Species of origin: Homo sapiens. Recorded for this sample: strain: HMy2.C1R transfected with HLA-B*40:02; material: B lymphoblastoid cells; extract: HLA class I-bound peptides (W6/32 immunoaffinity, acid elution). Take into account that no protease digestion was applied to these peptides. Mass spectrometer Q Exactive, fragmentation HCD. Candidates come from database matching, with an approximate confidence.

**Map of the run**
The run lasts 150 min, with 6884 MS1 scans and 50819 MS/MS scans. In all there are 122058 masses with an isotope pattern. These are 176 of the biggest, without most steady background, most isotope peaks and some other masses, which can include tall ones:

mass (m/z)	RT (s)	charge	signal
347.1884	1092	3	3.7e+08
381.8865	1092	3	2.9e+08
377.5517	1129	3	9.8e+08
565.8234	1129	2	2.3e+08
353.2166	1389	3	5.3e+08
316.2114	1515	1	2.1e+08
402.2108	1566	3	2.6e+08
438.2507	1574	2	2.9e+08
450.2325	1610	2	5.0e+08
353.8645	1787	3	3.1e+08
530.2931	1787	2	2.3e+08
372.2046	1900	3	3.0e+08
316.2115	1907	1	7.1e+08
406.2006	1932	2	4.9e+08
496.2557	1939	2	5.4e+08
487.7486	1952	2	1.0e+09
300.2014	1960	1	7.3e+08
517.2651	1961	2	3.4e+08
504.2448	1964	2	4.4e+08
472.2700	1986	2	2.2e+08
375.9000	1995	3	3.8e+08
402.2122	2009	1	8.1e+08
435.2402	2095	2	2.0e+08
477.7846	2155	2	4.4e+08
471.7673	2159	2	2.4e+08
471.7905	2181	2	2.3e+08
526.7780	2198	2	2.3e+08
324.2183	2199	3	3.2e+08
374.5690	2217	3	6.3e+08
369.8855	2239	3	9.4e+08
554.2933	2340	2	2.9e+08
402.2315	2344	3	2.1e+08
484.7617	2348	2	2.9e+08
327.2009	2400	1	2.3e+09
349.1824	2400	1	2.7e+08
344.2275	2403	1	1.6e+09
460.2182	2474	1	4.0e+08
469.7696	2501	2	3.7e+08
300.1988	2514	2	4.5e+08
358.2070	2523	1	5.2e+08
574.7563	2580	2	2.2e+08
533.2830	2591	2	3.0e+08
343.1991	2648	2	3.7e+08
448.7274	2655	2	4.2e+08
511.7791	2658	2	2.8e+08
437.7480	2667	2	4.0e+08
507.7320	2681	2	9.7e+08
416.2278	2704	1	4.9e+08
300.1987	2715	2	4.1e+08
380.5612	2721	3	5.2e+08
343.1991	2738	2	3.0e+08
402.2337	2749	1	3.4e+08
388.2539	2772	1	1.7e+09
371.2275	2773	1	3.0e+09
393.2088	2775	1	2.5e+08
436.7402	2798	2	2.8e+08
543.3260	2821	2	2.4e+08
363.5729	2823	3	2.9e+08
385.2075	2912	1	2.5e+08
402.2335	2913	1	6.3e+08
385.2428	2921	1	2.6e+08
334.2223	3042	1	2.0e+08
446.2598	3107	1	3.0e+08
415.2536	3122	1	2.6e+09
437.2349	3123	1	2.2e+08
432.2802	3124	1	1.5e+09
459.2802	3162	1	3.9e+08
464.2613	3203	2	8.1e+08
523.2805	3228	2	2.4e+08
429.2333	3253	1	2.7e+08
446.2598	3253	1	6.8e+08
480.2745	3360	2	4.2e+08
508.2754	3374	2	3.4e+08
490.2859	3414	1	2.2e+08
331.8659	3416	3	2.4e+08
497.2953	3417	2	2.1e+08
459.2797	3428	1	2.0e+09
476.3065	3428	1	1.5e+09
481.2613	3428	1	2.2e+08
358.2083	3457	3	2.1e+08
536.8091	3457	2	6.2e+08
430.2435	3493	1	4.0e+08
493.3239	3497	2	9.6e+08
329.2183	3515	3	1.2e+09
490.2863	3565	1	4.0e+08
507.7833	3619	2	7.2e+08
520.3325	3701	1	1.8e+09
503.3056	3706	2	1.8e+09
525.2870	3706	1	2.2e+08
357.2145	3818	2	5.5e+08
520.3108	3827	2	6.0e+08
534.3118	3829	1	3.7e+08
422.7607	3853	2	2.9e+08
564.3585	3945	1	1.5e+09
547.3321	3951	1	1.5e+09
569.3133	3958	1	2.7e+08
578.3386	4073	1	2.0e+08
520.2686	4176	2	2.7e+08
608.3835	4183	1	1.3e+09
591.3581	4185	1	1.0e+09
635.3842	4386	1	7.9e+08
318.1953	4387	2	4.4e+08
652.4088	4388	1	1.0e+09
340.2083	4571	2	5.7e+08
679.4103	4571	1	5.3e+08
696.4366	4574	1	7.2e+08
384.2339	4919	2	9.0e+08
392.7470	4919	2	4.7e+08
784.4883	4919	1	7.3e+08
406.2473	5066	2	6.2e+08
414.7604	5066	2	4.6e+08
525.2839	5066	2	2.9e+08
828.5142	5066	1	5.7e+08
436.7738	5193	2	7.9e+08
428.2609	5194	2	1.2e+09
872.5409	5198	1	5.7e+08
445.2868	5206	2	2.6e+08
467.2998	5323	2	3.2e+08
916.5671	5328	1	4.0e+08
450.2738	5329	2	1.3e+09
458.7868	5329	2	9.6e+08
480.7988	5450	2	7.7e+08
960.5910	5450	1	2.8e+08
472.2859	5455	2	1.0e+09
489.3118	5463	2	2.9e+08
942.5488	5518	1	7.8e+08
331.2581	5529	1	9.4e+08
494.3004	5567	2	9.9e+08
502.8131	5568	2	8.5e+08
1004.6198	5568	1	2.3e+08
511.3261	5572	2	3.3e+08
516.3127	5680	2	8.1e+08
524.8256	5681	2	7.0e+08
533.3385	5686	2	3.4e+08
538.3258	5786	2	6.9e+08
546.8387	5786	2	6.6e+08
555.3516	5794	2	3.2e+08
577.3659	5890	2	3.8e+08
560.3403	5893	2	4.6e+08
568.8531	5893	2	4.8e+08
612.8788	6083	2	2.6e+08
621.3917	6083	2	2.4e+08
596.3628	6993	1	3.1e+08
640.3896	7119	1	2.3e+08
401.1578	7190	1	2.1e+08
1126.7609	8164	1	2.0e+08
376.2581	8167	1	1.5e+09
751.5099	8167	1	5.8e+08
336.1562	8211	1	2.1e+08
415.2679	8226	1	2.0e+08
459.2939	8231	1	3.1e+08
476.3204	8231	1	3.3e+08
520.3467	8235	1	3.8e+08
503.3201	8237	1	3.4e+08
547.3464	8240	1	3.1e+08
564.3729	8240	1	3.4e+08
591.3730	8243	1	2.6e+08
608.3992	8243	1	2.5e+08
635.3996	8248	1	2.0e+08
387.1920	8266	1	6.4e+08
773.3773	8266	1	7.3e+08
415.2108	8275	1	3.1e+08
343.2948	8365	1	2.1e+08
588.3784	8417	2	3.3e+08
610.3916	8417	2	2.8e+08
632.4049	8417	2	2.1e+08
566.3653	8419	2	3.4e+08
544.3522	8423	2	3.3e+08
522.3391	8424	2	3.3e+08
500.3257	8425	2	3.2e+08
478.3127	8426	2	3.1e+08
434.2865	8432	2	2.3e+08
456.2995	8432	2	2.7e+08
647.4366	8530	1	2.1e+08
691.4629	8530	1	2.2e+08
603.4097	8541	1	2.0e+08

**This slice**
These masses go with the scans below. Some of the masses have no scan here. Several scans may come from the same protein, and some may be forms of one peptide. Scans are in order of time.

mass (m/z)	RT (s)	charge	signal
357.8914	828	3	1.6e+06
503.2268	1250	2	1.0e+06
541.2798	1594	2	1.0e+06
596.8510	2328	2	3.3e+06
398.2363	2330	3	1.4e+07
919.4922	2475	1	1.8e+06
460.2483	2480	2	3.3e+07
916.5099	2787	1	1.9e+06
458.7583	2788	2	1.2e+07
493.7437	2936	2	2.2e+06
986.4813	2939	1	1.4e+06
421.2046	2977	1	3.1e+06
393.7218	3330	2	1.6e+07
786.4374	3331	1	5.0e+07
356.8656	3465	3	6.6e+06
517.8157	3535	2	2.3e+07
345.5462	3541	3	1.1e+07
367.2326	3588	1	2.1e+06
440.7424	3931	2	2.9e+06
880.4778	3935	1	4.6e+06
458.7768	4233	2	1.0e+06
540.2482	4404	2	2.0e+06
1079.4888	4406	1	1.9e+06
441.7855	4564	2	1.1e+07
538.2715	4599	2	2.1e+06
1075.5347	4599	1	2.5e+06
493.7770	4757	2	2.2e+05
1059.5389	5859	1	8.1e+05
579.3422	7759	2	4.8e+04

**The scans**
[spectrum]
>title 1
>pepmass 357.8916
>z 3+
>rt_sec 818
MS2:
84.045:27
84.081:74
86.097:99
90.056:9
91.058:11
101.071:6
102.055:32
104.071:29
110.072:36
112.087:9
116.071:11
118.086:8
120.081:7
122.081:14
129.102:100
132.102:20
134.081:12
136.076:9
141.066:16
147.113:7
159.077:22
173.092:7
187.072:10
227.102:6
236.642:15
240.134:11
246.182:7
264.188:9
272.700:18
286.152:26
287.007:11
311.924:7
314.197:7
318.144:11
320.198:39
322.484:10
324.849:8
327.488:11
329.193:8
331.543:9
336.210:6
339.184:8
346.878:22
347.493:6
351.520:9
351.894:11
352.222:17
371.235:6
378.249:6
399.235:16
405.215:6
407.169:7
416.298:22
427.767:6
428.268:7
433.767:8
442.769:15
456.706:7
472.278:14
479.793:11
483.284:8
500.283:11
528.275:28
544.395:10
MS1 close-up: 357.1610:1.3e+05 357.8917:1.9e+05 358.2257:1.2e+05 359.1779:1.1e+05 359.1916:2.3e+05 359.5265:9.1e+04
Annotated peaks:
mz,ion
132.102,y1
416.298,y3
544.395,y4
272.700,y4++
286.152,b2
399.235,b3
528.275,b4
264.188,y4-NH3++
500.283,a4
84.045,imm E-H2O
84.081,imm K-NH3
86.097,imm L/I
102.055,imm E
112.087,imm R-NH3
What it could be: {"RELEKKRL": "99%"}

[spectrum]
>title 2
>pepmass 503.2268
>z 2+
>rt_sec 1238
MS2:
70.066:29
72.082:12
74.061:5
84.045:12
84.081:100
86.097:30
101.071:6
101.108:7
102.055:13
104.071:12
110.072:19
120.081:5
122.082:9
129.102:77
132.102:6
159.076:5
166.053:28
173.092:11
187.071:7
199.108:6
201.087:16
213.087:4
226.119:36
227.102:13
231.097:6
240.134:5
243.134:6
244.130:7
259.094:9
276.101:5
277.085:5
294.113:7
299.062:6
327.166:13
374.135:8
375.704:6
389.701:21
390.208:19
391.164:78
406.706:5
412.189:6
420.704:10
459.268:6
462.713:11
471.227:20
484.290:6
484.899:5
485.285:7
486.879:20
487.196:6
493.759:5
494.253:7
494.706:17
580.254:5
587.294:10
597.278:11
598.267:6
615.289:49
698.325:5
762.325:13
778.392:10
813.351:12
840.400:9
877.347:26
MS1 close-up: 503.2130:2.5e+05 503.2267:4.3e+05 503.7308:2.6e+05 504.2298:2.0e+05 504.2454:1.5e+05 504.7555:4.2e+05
Annotated peaks:
mz,ion
166.053,y1
294.113,y2
391.164,y3
762.325,y6
877.347,y7
244.130,b2
615.289,b5
840.400,b7
420.704,b7++
102.055,y1-CH4SO
276.101,y2-H2O
277.085,y2-NH3
327.166,y3-CH4SO
374.135,y3-NH3
698.325,y6-CH4SO
813.351,y7-CH4SO
226.119,b2-H2O
227.102,b2-NH3
597.278,b5-H2O
598.267,b5-NH3
412.189,b7-NH3++
101.108,a1
587.294,a5
471.227,parent-CH4SO++
487.196,int. DFSH
70.066,imm P
84.045,imm Q-NH3
84.081,imm K-NH3
101.071,imm Q
110.072,imm H
120.081,imm F
What it could be: {"KDFSHPQM(ox)": "99%"}

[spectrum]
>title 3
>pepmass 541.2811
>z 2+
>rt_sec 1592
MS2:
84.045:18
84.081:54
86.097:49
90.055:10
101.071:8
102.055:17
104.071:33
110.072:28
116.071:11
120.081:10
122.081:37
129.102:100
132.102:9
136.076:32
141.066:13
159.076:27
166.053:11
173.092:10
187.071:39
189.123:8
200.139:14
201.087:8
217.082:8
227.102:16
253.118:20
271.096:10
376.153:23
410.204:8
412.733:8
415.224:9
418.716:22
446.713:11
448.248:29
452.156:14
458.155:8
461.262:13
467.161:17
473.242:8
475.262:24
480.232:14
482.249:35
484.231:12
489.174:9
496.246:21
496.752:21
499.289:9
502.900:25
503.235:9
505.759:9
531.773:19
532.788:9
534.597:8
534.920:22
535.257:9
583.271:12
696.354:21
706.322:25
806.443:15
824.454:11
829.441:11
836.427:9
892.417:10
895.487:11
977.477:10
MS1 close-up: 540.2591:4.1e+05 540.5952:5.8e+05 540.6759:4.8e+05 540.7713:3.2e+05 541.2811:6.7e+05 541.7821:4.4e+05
Annotated peaks:
mz,ion
90.055,y1
253.118,y2
583.271,y5
696.354,y6
824.454,y7
412.733,y7++
895.487,y8
448.248,y8++
187.071,b2
499.289,b5
829.441,b8
415.224,b8++
496.752,b9++
806.443,y7-H2O
159.076,a2
84.045,imm E-H2O
84.081,imm K-NH3
86.097,imm L/I
102.055,imm E
136.076,imm Y
What it could be: {"GEAKIKSDYA": "99%"}

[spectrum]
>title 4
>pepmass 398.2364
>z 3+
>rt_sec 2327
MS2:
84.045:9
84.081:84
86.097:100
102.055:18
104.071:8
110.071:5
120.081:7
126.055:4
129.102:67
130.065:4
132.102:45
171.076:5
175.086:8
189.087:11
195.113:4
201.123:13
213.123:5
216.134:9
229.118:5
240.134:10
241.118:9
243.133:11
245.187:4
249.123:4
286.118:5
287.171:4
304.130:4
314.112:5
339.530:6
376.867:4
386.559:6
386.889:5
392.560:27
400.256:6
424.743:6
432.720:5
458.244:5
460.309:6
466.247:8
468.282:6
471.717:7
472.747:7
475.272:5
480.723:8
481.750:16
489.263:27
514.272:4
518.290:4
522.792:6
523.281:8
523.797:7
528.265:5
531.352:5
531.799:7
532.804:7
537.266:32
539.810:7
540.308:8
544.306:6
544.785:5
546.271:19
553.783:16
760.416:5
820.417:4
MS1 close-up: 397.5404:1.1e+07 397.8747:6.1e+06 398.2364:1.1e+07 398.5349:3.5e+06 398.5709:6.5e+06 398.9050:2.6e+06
Annotated peaks:
mz,ion
132.102,y1
245.187,y2
460.309,y4
531.352,y5
468.282,y8++
532.804,y9++
820.417,b7
523.797,y9-H2O++
240.134,b2-H2O
241.118,b2-NH3
466.247,b8-NH3++
522.792,b9-NH3++
392.560,parent-NH3+++
287.171,int. KAS
400.256,int. ASKI
84.045,imm E-H2O
84.081,imm K-NH3
86.097,imm L/I
102.055,imm E
120.081,imm F
What it could be: {"KEFEKASKIL": "99%"}

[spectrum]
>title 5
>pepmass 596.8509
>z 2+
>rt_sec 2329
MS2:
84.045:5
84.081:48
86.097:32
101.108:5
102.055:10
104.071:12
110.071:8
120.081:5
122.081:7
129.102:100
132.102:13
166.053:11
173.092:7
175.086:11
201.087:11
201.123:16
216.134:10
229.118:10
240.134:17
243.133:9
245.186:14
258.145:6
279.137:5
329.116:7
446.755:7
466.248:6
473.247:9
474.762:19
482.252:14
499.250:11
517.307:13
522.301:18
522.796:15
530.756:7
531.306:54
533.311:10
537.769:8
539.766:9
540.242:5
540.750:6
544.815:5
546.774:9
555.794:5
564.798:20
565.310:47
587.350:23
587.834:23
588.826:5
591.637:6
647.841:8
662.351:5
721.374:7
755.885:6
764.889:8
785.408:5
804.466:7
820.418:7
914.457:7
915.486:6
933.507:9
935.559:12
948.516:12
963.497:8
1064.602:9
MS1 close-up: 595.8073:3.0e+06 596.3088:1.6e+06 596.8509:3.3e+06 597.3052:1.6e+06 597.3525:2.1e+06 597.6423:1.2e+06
The same neutral mass as scan 4, at another charge and at about the same time. Recurring here: that scan's b7, y1 and y2.
Annotated peaks:
mz,ion
132.102,y1
245.186,y2
935.559,y8
1064.602,y9
258.145,b2
662.351,b5
820.418,b7
948.516,b8
474.762,b8++
531.306,b9++
240.134,b2-H2O
466.248,b8-NH3++
522.301,b9-H2O++
522.796,b9-NH3++
101.108,a1
84.045,imm E-H2O
84.081,imm K-NH3
86.097,imm L/I
102.055,imm E
120.081,imm F
What it could be: {"KEFEKASKIL": "99%"}

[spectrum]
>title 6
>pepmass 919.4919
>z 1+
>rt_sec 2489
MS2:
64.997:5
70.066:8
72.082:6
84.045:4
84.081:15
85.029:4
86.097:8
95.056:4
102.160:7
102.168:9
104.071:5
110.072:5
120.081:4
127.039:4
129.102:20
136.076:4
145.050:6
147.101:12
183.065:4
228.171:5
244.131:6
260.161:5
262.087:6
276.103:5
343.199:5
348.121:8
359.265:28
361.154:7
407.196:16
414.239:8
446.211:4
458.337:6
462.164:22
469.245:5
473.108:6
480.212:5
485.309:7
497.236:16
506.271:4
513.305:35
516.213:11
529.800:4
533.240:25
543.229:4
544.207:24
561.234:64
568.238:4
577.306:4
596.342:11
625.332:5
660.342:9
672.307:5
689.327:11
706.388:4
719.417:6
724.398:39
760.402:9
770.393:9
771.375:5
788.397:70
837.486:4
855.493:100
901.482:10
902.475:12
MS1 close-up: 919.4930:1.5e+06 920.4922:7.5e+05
Annotated peaks:
mz,ion
260.161,y2
407.196,y3
506.271,y4
577.306,y5
244.131,b2
343.199,b3
414.239,b4
513.305,b5
660.342,b6
788.397,b7
596.342,b6-CH4SO
724.398,b7-CH4SO
770.393,b7-H2O
771.375,b7-NH3
485.309,a5
760.402,a7
855.493,parent-CH4SO
901.482,parent-H2O
902.475,parent-NH3
446.211,int. AVM(ox)Q
72.082,imm V
84.045,imm Q-NH3
84.081,imm K-NH3
86.097,imm L/I
What it could be: {"KDVAVM(ox)QL": "99%"}

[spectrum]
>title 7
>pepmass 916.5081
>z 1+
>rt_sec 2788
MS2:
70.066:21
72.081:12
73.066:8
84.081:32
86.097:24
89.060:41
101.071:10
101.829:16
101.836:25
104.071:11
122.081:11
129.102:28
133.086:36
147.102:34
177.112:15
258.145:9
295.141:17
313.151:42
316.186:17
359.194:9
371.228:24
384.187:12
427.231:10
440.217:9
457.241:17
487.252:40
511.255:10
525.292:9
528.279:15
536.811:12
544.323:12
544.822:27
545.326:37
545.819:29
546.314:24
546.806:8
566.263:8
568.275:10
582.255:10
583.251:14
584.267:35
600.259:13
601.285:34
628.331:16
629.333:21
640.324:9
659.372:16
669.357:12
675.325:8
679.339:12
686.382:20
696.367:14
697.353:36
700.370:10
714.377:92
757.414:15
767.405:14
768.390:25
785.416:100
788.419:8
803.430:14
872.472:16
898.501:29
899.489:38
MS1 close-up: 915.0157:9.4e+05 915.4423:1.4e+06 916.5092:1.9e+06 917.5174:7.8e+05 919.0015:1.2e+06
Annotated peaks:
mz,ion
659.372,y7
788.419,y8
258.145,b2
359.194,b3
487.252,b5
714.377,b7
785.416,b8
584.267,b6-NH3
696.367,b7-H2O
697.353,b7-NH3
767.405,b8-H2O
768.390,b8-NH3
686.382,a7
898.501,parent-H2O
899.489,parent-NH3
84.081,imm K-NH3
86.097,imm L/I
What it could be: {"KETGANLAI": "99%"}

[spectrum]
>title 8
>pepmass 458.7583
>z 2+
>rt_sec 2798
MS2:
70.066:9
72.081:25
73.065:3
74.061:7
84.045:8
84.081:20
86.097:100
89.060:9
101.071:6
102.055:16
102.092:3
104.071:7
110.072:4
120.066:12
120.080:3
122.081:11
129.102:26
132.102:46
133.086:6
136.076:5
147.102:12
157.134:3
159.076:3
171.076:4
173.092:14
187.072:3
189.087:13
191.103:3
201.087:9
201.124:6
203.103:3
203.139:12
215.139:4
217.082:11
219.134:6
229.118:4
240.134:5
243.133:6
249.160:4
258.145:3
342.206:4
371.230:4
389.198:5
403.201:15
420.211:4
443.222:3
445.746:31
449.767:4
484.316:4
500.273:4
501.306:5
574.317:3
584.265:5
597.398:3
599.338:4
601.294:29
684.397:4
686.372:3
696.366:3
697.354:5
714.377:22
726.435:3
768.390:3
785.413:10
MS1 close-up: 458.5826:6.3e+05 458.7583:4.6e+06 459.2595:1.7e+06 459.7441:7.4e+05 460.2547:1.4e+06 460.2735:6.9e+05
The same neutral mass as scan 7, at another charge and at about the same time. Shared peaks include that scan's b2, b7 and b8.
Annotated peaks:
mz,ion
132.102,y1
203.139,y2
501.306,y5
258.145,b2
601.294,b6
714.377,b7
785.413,b8
240.134,b2-H2O
584.265,b6-NH3
696.366,b7-H2O
697.354,b7-NH3
768.390,b8-NH3
74.061,imm T
84.045,imm E-H2O
84.081,imm K-NH3
86.097,imm L/I
102.055,imm E
What it could be: {"KETGANLAI": "99%"}

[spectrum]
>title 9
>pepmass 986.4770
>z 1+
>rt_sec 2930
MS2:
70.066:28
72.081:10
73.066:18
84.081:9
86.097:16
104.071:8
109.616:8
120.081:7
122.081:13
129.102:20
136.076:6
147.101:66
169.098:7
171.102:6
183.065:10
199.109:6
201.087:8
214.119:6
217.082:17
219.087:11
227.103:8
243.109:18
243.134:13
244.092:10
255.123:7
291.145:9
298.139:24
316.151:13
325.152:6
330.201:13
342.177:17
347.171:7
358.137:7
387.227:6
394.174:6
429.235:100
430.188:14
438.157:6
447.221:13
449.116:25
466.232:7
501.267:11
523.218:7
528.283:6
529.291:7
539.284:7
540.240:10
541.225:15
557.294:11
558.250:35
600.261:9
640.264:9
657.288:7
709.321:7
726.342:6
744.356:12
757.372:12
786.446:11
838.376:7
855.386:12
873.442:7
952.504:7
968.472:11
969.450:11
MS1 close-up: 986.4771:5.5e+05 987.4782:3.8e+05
Annotated peaks:
mz,ion
429.235,y4
557.294,y5
217.082,b2
316.151,b3
558.250,b5
726.342,b7
855.386,b8
243.134,y2-H2O
539.284,y5-H2O
540.240,b5-H2O
541.225,b5-NH3
709.321,b7-NH3
968.472,parent-H2O
969.450,parent-NH3
298.139,int. PAE
342.177,int. VNQ
70.066,imm P
72.081,imm V
86.097,imm L/I
What it could be: {"SEVNQPAEL": "99%"}

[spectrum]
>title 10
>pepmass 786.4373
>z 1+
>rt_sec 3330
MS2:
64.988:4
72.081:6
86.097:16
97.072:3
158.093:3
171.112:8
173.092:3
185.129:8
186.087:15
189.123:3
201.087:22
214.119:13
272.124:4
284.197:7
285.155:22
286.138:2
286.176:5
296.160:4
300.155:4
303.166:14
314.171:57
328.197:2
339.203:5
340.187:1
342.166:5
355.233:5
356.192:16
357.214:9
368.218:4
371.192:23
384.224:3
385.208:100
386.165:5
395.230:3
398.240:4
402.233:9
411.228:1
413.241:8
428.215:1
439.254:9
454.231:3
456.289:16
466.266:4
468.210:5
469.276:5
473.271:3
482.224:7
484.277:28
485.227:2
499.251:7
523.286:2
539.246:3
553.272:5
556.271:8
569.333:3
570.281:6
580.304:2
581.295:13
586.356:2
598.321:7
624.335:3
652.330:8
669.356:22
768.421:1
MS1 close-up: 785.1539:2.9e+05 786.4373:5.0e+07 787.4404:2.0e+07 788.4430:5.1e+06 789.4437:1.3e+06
Annotated peaks:
mz,ion
189.123,y2
303.166,y3
402.233,y4
473.271,y5
586.356,y6
201.087,b2
314.171,b3
385.208,b4
484.277,b5
598.321,b6
669.356,b7
171.112,y2-H2O
285.155,y3-H2O
384.224,y4-H2O
569.333,y6-NH3
466.266,b5-H2O
580.304,b6-H2O
581.295,b6-NH3
652.330,b7-NH3
173.092,a2
286.176,a3
357.214,a4
768.421,parent-H2O
158.093,int. NA-CO
185.129,int. IA
186.087,int. NA
214.119,int. VN
284.197,int. IAV
356.192,int. AVNA
398.240,int. IAVN
413.241,int. EIAV
72.081,imm V
86.097,imm L/I
What it could be: {"AEIAVNAV": "99%"}

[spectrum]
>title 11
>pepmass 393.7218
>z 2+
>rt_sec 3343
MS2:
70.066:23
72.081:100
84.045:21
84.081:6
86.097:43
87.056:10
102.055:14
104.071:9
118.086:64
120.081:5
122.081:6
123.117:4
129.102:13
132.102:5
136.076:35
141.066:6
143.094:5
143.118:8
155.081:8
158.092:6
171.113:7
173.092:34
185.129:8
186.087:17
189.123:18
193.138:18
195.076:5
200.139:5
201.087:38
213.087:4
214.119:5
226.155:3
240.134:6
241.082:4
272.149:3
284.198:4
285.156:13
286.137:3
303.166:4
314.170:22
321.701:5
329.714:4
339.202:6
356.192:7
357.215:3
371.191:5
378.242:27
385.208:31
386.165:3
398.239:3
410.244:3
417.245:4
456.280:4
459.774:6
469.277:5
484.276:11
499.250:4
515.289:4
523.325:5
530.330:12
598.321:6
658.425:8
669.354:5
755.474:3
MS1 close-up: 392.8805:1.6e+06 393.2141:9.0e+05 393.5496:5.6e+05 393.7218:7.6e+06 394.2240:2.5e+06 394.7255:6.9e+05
The same neutral mass as scan 10, in a different charge state and at about the same time. The peaks in common include scan 10's b2, b3, b4, b5, b6, b7, y2 and y3.
Annotated peaks:
mz,ion
118.086,y1
189.123,y2
303.166,y3
201.087,b2
314.170,b3
385.208,b4
484.276,b5
598.321,b6
669.354,b7
171.113,y2-H2O
285.156,y3-H2O
286.137,y3-NH3
173.092,a2
357.215,a4
456.280,a5
158.092,int. NA-CO
185.129,int. IA
186.087,int. NA
214.119,int. VN
284.198,int. IAV
356.192,int. AVNA
398.239,int. IAVN
72.081,imm V
84.045,imm E-H2O
86.097,imm L/I
87.056,imm N
102.055,imm E
What it could be: {"AEIAVNAV": "99%"}
Another precursor seems to contribute: EEYPKLREL (3+, m/z 392.88): y1 132.102, y3 417.245, y4 530.330, y5 658.425, y6 755.474

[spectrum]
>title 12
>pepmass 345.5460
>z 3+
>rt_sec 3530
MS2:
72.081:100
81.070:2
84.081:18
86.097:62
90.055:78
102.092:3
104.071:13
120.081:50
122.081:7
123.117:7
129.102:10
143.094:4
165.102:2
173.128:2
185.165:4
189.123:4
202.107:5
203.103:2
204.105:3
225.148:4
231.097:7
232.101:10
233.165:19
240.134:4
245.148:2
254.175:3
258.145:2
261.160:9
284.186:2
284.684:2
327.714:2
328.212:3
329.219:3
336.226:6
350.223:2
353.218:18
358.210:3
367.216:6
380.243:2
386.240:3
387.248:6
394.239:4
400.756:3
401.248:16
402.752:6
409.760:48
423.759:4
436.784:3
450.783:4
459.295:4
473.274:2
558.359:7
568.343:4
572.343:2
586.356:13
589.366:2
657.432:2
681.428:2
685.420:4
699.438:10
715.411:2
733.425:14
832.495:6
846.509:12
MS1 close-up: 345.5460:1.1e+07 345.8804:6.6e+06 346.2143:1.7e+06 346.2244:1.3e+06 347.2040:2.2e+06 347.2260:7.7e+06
Annotated peaks:
mz,ion
90.055,y1
189.123,y2
258.145,b2
386.240,b3
473.274,b4
586.356,b5
733.425,b6
367.216,b6++
846.509,b7
423.759,b7++
380.243,y7-H2O++
240.134,b2-H2O
568.343,b5-H2O
715.411,b6-H2O
358.210,b6-H2O++
558.359,a5
233.165,int. IF-CO
261.160,int. IF
329.219,int. KSI
72.081,imm V
84.081,imm K-NH3
86.097,imm L/I
120.081,imm F
What it could be: {"KEKSIFLVA": "99%"}

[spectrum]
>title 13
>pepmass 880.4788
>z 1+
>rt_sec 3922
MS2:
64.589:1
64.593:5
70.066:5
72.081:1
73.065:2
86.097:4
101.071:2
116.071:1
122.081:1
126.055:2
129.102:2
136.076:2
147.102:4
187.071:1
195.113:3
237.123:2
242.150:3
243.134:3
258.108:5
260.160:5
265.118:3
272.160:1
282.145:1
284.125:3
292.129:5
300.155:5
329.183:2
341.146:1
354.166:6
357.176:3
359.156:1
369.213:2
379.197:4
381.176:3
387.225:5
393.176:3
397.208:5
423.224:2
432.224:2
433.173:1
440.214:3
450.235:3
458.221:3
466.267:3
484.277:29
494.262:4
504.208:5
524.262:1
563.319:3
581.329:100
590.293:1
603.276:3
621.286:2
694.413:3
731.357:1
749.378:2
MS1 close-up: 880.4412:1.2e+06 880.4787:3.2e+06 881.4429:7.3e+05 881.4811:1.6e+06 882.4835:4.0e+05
Annotated peaks:
mz,ion
387.225,y4
484.277,y5
581.329,y6
694.413,y7
187.071,b2
300.155,b3
397.208,b4
494.262,b5
749.378,b8
369.213,y4-H2O
466.267,y5-H2O
563.319,y6-H2O
379.197,b4-H2O
272.160,a3
195.113,int. PP
282.145,int. PPS
423.224,int. DLPP
450.235,int. PPPSA
70.066,imm P
86.097,imm L/I
What it could be: {"ADLPPPSAL": "99%"}

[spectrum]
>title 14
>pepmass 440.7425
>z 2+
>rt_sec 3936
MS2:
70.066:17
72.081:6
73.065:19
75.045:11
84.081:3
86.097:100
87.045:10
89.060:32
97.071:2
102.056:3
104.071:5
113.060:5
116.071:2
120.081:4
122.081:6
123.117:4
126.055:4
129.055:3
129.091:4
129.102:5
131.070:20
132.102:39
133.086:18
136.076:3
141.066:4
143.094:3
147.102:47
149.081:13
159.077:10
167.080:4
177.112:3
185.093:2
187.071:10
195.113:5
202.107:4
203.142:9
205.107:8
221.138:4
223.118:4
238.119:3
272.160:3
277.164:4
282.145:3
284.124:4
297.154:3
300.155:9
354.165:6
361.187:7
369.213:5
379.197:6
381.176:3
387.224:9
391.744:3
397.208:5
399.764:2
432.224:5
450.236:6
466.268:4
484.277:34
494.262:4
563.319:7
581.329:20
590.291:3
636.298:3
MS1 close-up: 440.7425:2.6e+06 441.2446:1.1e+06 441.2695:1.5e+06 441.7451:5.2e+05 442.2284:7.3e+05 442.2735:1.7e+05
Same neutral mass as scan 13, at another charge and at about the same time. Recurring here: scan 13's b2, b3, b4, b5, y4, y5 and y6.
Annotated peaks:
mz,ion
132.102,y1
203.142,y2
387.224,y4
484.277,y5
581.329,y6
187.071,b2
300.155,b3
397.208,b4
494.262,b5
369.213,y4-H2O
466.268,y5-H2O
563.319,y6-H2O
282.145,b3-H2O
379.197,b4-H2O
159.077,a2
272.160,a3
167.080,int. PS-H2O
185.093,int. PS
195.113,int. PP
450.236,int. PPPSA
70.066,imm P
86.097,imm L/I
What it could be: {"ADLPPPSAL": "99%"}

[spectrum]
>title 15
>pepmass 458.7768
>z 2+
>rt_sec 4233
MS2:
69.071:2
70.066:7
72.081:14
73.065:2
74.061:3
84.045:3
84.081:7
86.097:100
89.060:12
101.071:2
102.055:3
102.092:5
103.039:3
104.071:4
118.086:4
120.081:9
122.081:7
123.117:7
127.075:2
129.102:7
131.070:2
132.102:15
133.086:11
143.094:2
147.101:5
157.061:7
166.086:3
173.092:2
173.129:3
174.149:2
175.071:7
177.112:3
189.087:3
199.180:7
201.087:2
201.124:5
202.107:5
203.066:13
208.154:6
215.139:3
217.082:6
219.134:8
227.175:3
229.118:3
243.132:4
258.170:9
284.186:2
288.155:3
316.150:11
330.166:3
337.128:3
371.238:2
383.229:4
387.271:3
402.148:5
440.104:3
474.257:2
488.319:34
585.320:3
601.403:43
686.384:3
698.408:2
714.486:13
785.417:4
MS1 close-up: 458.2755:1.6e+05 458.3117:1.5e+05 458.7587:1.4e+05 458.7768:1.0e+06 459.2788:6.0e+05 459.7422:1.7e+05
Annotated peaks:
mz,ion
118.086,y1
387.271,y3
488.319,y4
601.403,y5
714.486,y6
203.066,b2
316.150,b3
686.384,b6
175.071,a2
288.155,a3
199.180,int. II-CO
201.124,int. DI-CO
215.139,int. IT
227.175,int. II
229.118,int. DI
371.238,int. ITR
72.081,imm V
74.061,imm T
86.097,imm L/I
What it could be: {"SDIITRIV": "95%"}

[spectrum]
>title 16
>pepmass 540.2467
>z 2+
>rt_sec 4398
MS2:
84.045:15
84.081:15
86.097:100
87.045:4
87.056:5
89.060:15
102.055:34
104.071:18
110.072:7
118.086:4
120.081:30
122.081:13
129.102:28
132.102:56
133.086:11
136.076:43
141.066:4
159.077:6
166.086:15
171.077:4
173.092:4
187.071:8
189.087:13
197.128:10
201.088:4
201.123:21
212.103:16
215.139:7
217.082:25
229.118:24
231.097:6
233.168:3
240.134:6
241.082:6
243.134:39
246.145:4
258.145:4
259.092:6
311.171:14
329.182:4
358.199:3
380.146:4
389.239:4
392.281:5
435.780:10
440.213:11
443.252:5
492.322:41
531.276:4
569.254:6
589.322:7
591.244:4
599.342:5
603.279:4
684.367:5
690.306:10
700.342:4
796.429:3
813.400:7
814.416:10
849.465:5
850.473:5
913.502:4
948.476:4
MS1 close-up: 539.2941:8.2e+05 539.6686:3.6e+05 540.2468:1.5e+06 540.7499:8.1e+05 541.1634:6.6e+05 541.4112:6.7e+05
Annotated peaks:
mz,ion
132.102,y1
700.342,y6
217.082,b2
380.146,b3
591.244,b5
690.306,b6
243.134,y2-H2O
189.087,a2
311.171,int. PNV
440.213,int. PNVE
569.254,int. PNVEE
84.045,imm E-H2O
86.097,imm L/I
87.056,imm N
102.055,imm E
136.076,imm Y
What it could be: {"SEYPNVEEL": "95%"}

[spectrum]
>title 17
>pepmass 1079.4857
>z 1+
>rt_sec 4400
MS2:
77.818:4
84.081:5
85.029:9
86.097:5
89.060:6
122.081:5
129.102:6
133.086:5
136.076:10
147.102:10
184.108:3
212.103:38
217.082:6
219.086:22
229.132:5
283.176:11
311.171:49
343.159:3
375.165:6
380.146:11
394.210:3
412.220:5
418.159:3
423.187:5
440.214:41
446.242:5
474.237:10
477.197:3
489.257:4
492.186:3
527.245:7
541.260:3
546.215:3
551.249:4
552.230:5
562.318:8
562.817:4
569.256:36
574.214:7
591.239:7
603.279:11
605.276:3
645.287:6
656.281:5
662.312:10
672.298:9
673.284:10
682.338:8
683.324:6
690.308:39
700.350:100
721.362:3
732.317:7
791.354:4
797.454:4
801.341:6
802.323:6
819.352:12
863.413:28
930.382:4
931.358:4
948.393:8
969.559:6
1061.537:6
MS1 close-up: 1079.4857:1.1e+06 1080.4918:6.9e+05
Same neutral mass as scan 16, in a different charge state and at about the same time. The peaks in common include scan 16's b2, b3, b5, b6 and y6.
Annotated peaks:
mz,ion
489.257,y4
700.350,y6
863.413,y7
217.082,b2
380.146,b3
477.197,b4
591.239,b5
690.308,b6
819.352,b7
948.393,b8
682.338,y6-H2O
683.324,y6-NH3
574.214,b5-NH3
672.298,b6-H2O
673.284,b6-NH3
801.341,b7-H2O
802.323,b7-NH3
930.382,b8-H2O
931.358,b8-NH3
662.312,a6
791.354,a7
184.108,int. PN-CO
212.103,int. PN
311.171,int. PNV
343.159,int. NVE
375.165,int. YPN
440.214,int. PNVE
474.237,int. YPNV
569.256,int. PNVEE
86.097,imm L/I
136.076,imm Y
What it could be: {"SEYPNVEEL": "99%"}

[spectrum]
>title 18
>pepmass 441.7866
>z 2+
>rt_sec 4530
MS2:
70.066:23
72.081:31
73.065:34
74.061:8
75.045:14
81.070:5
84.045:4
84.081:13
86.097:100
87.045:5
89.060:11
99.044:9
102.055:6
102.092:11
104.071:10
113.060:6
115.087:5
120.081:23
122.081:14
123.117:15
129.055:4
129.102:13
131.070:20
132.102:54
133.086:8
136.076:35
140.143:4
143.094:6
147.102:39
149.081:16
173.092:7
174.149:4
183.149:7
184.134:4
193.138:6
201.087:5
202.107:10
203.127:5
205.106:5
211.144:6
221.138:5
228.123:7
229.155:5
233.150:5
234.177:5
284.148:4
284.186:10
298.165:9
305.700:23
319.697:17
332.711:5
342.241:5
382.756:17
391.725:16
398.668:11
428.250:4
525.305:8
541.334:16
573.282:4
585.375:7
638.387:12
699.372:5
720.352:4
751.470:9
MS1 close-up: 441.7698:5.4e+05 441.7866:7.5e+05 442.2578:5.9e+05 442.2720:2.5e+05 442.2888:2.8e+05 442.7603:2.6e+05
Annotated peaks:
mz,ion
132.102,y1
342.241,y3
201.087,b2
428.250,b4
541.334,b5
638.387,b6
319.697,b6++
751.470,b7
173.092,a2
70.066,imm P
72.081,imm V
84.045,imm E-H2O
84.081,imm K-NH3
86.097,imm L/I
102.055,imm E
What it could be: {"AEKVLPIL": "90%"}

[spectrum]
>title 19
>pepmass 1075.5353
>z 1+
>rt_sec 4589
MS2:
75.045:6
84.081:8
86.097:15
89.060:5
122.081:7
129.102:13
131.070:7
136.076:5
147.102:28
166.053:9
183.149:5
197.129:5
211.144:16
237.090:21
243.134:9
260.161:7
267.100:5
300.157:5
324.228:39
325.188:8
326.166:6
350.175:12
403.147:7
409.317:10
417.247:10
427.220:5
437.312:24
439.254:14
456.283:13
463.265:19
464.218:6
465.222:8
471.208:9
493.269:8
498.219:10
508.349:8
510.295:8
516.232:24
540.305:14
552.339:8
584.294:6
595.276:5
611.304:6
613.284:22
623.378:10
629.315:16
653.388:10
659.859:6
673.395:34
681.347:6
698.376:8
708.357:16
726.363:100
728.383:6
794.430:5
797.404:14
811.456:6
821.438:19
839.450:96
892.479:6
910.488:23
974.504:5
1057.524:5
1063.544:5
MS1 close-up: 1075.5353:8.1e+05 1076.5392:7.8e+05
Annotated peaks:
mz,ion
166.053,y1
237.090,y2
350.175,y3
673.395,y6
403.147,b4
613.284,b6
726.363,b7
839.450,b8
910.488,b9
595.276,b6-H2O
708.357,b7-H2O
821.438,b8-H2O
892.479,b9-H2O
698.376,a7
811.456,a8
1057.524,parent-H2O
183.149,int. PL-CO
211.144,int. PL
324.228,int. PLL
427.220,int. TDPL
437.312,int. PLLI
439.254,int. DPLL
508.349,int. PLLIA
86.097,imm L/I
What it could be: {"GETDPLLIAM(ox)": "99%"}

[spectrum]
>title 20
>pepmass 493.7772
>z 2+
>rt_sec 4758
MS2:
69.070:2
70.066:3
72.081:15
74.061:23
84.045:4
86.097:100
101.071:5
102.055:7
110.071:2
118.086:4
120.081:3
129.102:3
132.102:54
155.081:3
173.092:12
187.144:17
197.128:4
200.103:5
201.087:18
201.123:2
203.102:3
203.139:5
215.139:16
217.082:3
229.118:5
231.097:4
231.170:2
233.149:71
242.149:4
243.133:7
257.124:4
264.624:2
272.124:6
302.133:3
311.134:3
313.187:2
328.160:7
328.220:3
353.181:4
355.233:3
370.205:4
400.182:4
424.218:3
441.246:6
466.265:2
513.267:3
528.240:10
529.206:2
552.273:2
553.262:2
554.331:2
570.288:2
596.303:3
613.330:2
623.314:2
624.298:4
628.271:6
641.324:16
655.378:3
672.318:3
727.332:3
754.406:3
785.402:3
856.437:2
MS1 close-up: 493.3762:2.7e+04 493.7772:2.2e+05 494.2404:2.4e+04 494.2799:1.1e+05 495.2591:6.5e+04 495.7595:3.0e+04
Annotated peaks:
mz,ion
132.102,y1
233.149,y2
201.087,b2
272.124,b3
400.182,b4
528.240,b5
641.324,b6
754.406,b7
215.139,y2-H2O
328.220,y3-H2O
623.314,b6-H2O
624.298,b6-NH3
173.092,a2
613.330,a6
200.103,int. AQ
242.149,int. QL
257.124,int. QQ
328.160,int. AQQ
355.233,int. QLI
441.246,int. AQQL
74.061,imm T
84.045,imm E-H2O
86.097,imm L/I
101.071,imm Q
102.055,imm E
What it could be: {"AEAQQLITI": "98%"}

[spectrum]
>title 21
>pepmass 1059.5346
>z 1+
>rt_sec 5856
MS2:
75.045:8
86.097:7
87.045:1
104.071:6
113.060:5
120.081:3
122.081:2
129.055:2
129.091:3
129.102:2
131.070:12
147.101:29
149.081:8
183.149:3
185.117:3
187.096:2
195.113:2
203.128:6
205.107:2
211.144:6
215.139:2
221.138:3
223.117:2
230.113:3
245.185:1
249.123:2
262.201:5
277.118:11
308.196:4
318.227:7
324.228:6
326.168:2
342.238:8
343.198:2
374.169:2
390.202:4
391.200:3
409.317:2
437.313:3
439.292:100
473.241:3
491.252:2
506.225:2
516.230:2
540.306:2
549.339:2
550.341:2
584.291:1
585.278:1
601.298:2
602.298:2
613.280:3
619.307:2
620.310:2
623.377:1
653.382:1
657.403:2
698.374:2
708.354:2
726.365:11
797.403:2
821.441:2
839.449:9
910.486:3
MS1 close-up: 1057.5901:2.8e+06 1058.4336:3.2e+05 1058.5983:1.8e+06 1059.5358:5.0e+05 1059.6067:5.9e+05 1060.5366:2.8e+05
Relative to scan 19, the neutral mass is about 16.00 Da lighter. Shared peaks include scan 19's b6, b7, b8 and b9. Moved by the same mass: scan 19's y6 to 657.403.
Annotated peaks:
mz,ion
657.403,y6
613.280,b6
726.365,b7
839.449,b8
910.486,b9
708.354,b7-H2O
821.441,b8-H2O
698.374,a7
86.097,imm L/I
What it could be: {"GETDPLLIAM": "90%"}

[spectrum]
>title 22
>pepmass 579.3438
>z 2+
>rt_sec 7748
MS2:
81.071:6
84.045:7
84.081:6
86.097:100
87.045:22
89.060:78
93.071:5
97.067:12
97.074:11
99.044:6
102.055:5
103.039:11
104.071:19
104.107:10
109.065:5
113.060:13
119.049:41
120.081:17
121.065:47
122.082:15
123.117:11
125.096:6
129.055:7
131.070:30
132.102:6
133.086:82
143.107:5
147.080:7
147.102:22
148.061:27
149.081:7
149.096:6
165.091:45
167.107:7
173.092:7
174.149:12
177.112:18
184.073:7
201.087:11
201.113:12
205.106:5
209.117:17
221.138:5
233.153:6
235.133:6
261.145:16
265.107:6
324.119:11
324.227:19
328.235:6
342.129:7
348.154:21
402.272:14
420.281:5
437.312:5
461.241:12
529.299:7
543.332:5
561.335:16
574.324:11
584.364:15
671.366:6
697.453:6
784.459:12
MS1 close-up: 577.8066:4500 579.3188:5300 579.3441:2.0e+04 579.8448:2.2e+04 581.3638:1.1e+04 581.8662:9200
Annotated peaks:
mz,ion
148.061,y1
261.145,y2
584.364,y5
697.453,y6
201.087,b2
348.154,b3
461.241,b4
574.324,b5
671.366,b6
784.459,b7
173.092,a2
324.227,int. LLP
437.312,int. LLPL
84.045,imm E-H2O
86.097,imm L/I
102.055,imm E
120.081,imm F
What it could be: {"AEFLLPLLIE": "99%"}

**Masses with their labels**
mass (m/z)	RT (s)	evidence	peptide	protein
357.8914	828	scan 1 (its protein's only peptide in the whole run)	RELEKKRL	UPF3A (rests on one peptide)
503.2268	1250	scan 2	KDFSHPQM(ox)	CCT5
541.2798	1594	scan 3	GEAKIKSDYA	ATP6V1A
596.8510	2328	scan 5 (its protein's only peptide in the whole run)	KEFEKASKIL	TERF2 (rests on one peptide)
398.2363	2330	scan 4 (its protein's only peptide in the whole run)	KEFEKASKIL	TERF2 (rests on one peptide)
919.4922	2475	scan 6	KDVAVM(ox)QL	COPA
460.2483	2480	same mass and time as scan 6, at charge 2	KDVAVM(ox)QL	COPA
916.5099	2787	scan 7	KETGANLAI	CCT5
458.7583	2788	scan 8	KETGANLAI	CCT5
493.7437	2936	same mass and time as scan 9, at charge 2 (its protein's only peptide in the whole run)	SEVNQPAEL	SEC23B (rests on one peptide)
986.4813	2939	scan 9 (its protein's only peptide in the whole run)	SEVNQPAEL	SEC23B (rests on one peptide)
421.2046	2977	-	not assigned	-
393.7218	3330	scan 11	AEIAVNAV	CCT5
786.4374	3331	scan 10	AEIAVNAV	CCT5
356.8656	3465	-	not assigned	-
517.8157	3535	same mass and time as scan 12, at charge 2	KEKSIFLVA	SPCS2
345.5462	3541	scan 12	KEKSIFLVA	SPCS2
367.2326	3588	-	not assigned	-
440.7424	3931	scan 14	ADLPPPSAL	NFE2L1
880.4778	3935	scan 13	ADLPPPSAL	NFE2L1
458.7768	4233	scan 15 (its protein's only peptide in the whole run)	SDIITRIV	PCYT1A (or a close relative) (rests on one peptide)
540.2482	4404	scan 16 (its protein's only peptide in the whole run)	SEYPNVEEL	ARHGEF12 (rests on one peptide)
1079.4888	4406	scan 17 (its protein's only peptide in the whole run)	SEYPNVEEL	ARHGEF12 (rests on one peptide)
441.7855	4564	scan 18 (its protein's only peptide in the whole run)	AEKVLPIL	ARAP1 (rests on one peptide)
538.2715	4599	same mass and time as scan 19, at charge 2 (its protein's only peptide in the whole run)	GETDPLLIAM(ox)	POLR2F (rests on one peptide)
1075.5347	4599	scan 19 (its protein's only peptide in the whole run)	GETDPLLIAM(ox)	POLR2F (rests on one peptide)
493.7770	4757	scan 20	AEAQQLITI	COPA
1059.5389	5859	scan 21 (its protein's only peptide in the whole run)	GETDPLLIAM	POLR2F (rests on one peptide)
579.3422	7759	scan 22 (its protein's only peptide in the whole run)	AEFLLPLLIE	MMS19 (rests on one peptide)

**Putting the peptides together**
- Scans 2, 7, 8, 10 and 11: 3 peptides of T-complex protein 1 subunit epsilon (CCT5, P48643). These scans cover residues 186-193, 232-239 and 293-301 of its 541 residues.
- Scans 6 and 20: 2 peptides of Coatomer subunit alpha (COPA, P53621). These scans cover residues 350-357 and 1048-1056 of its 1224 residues.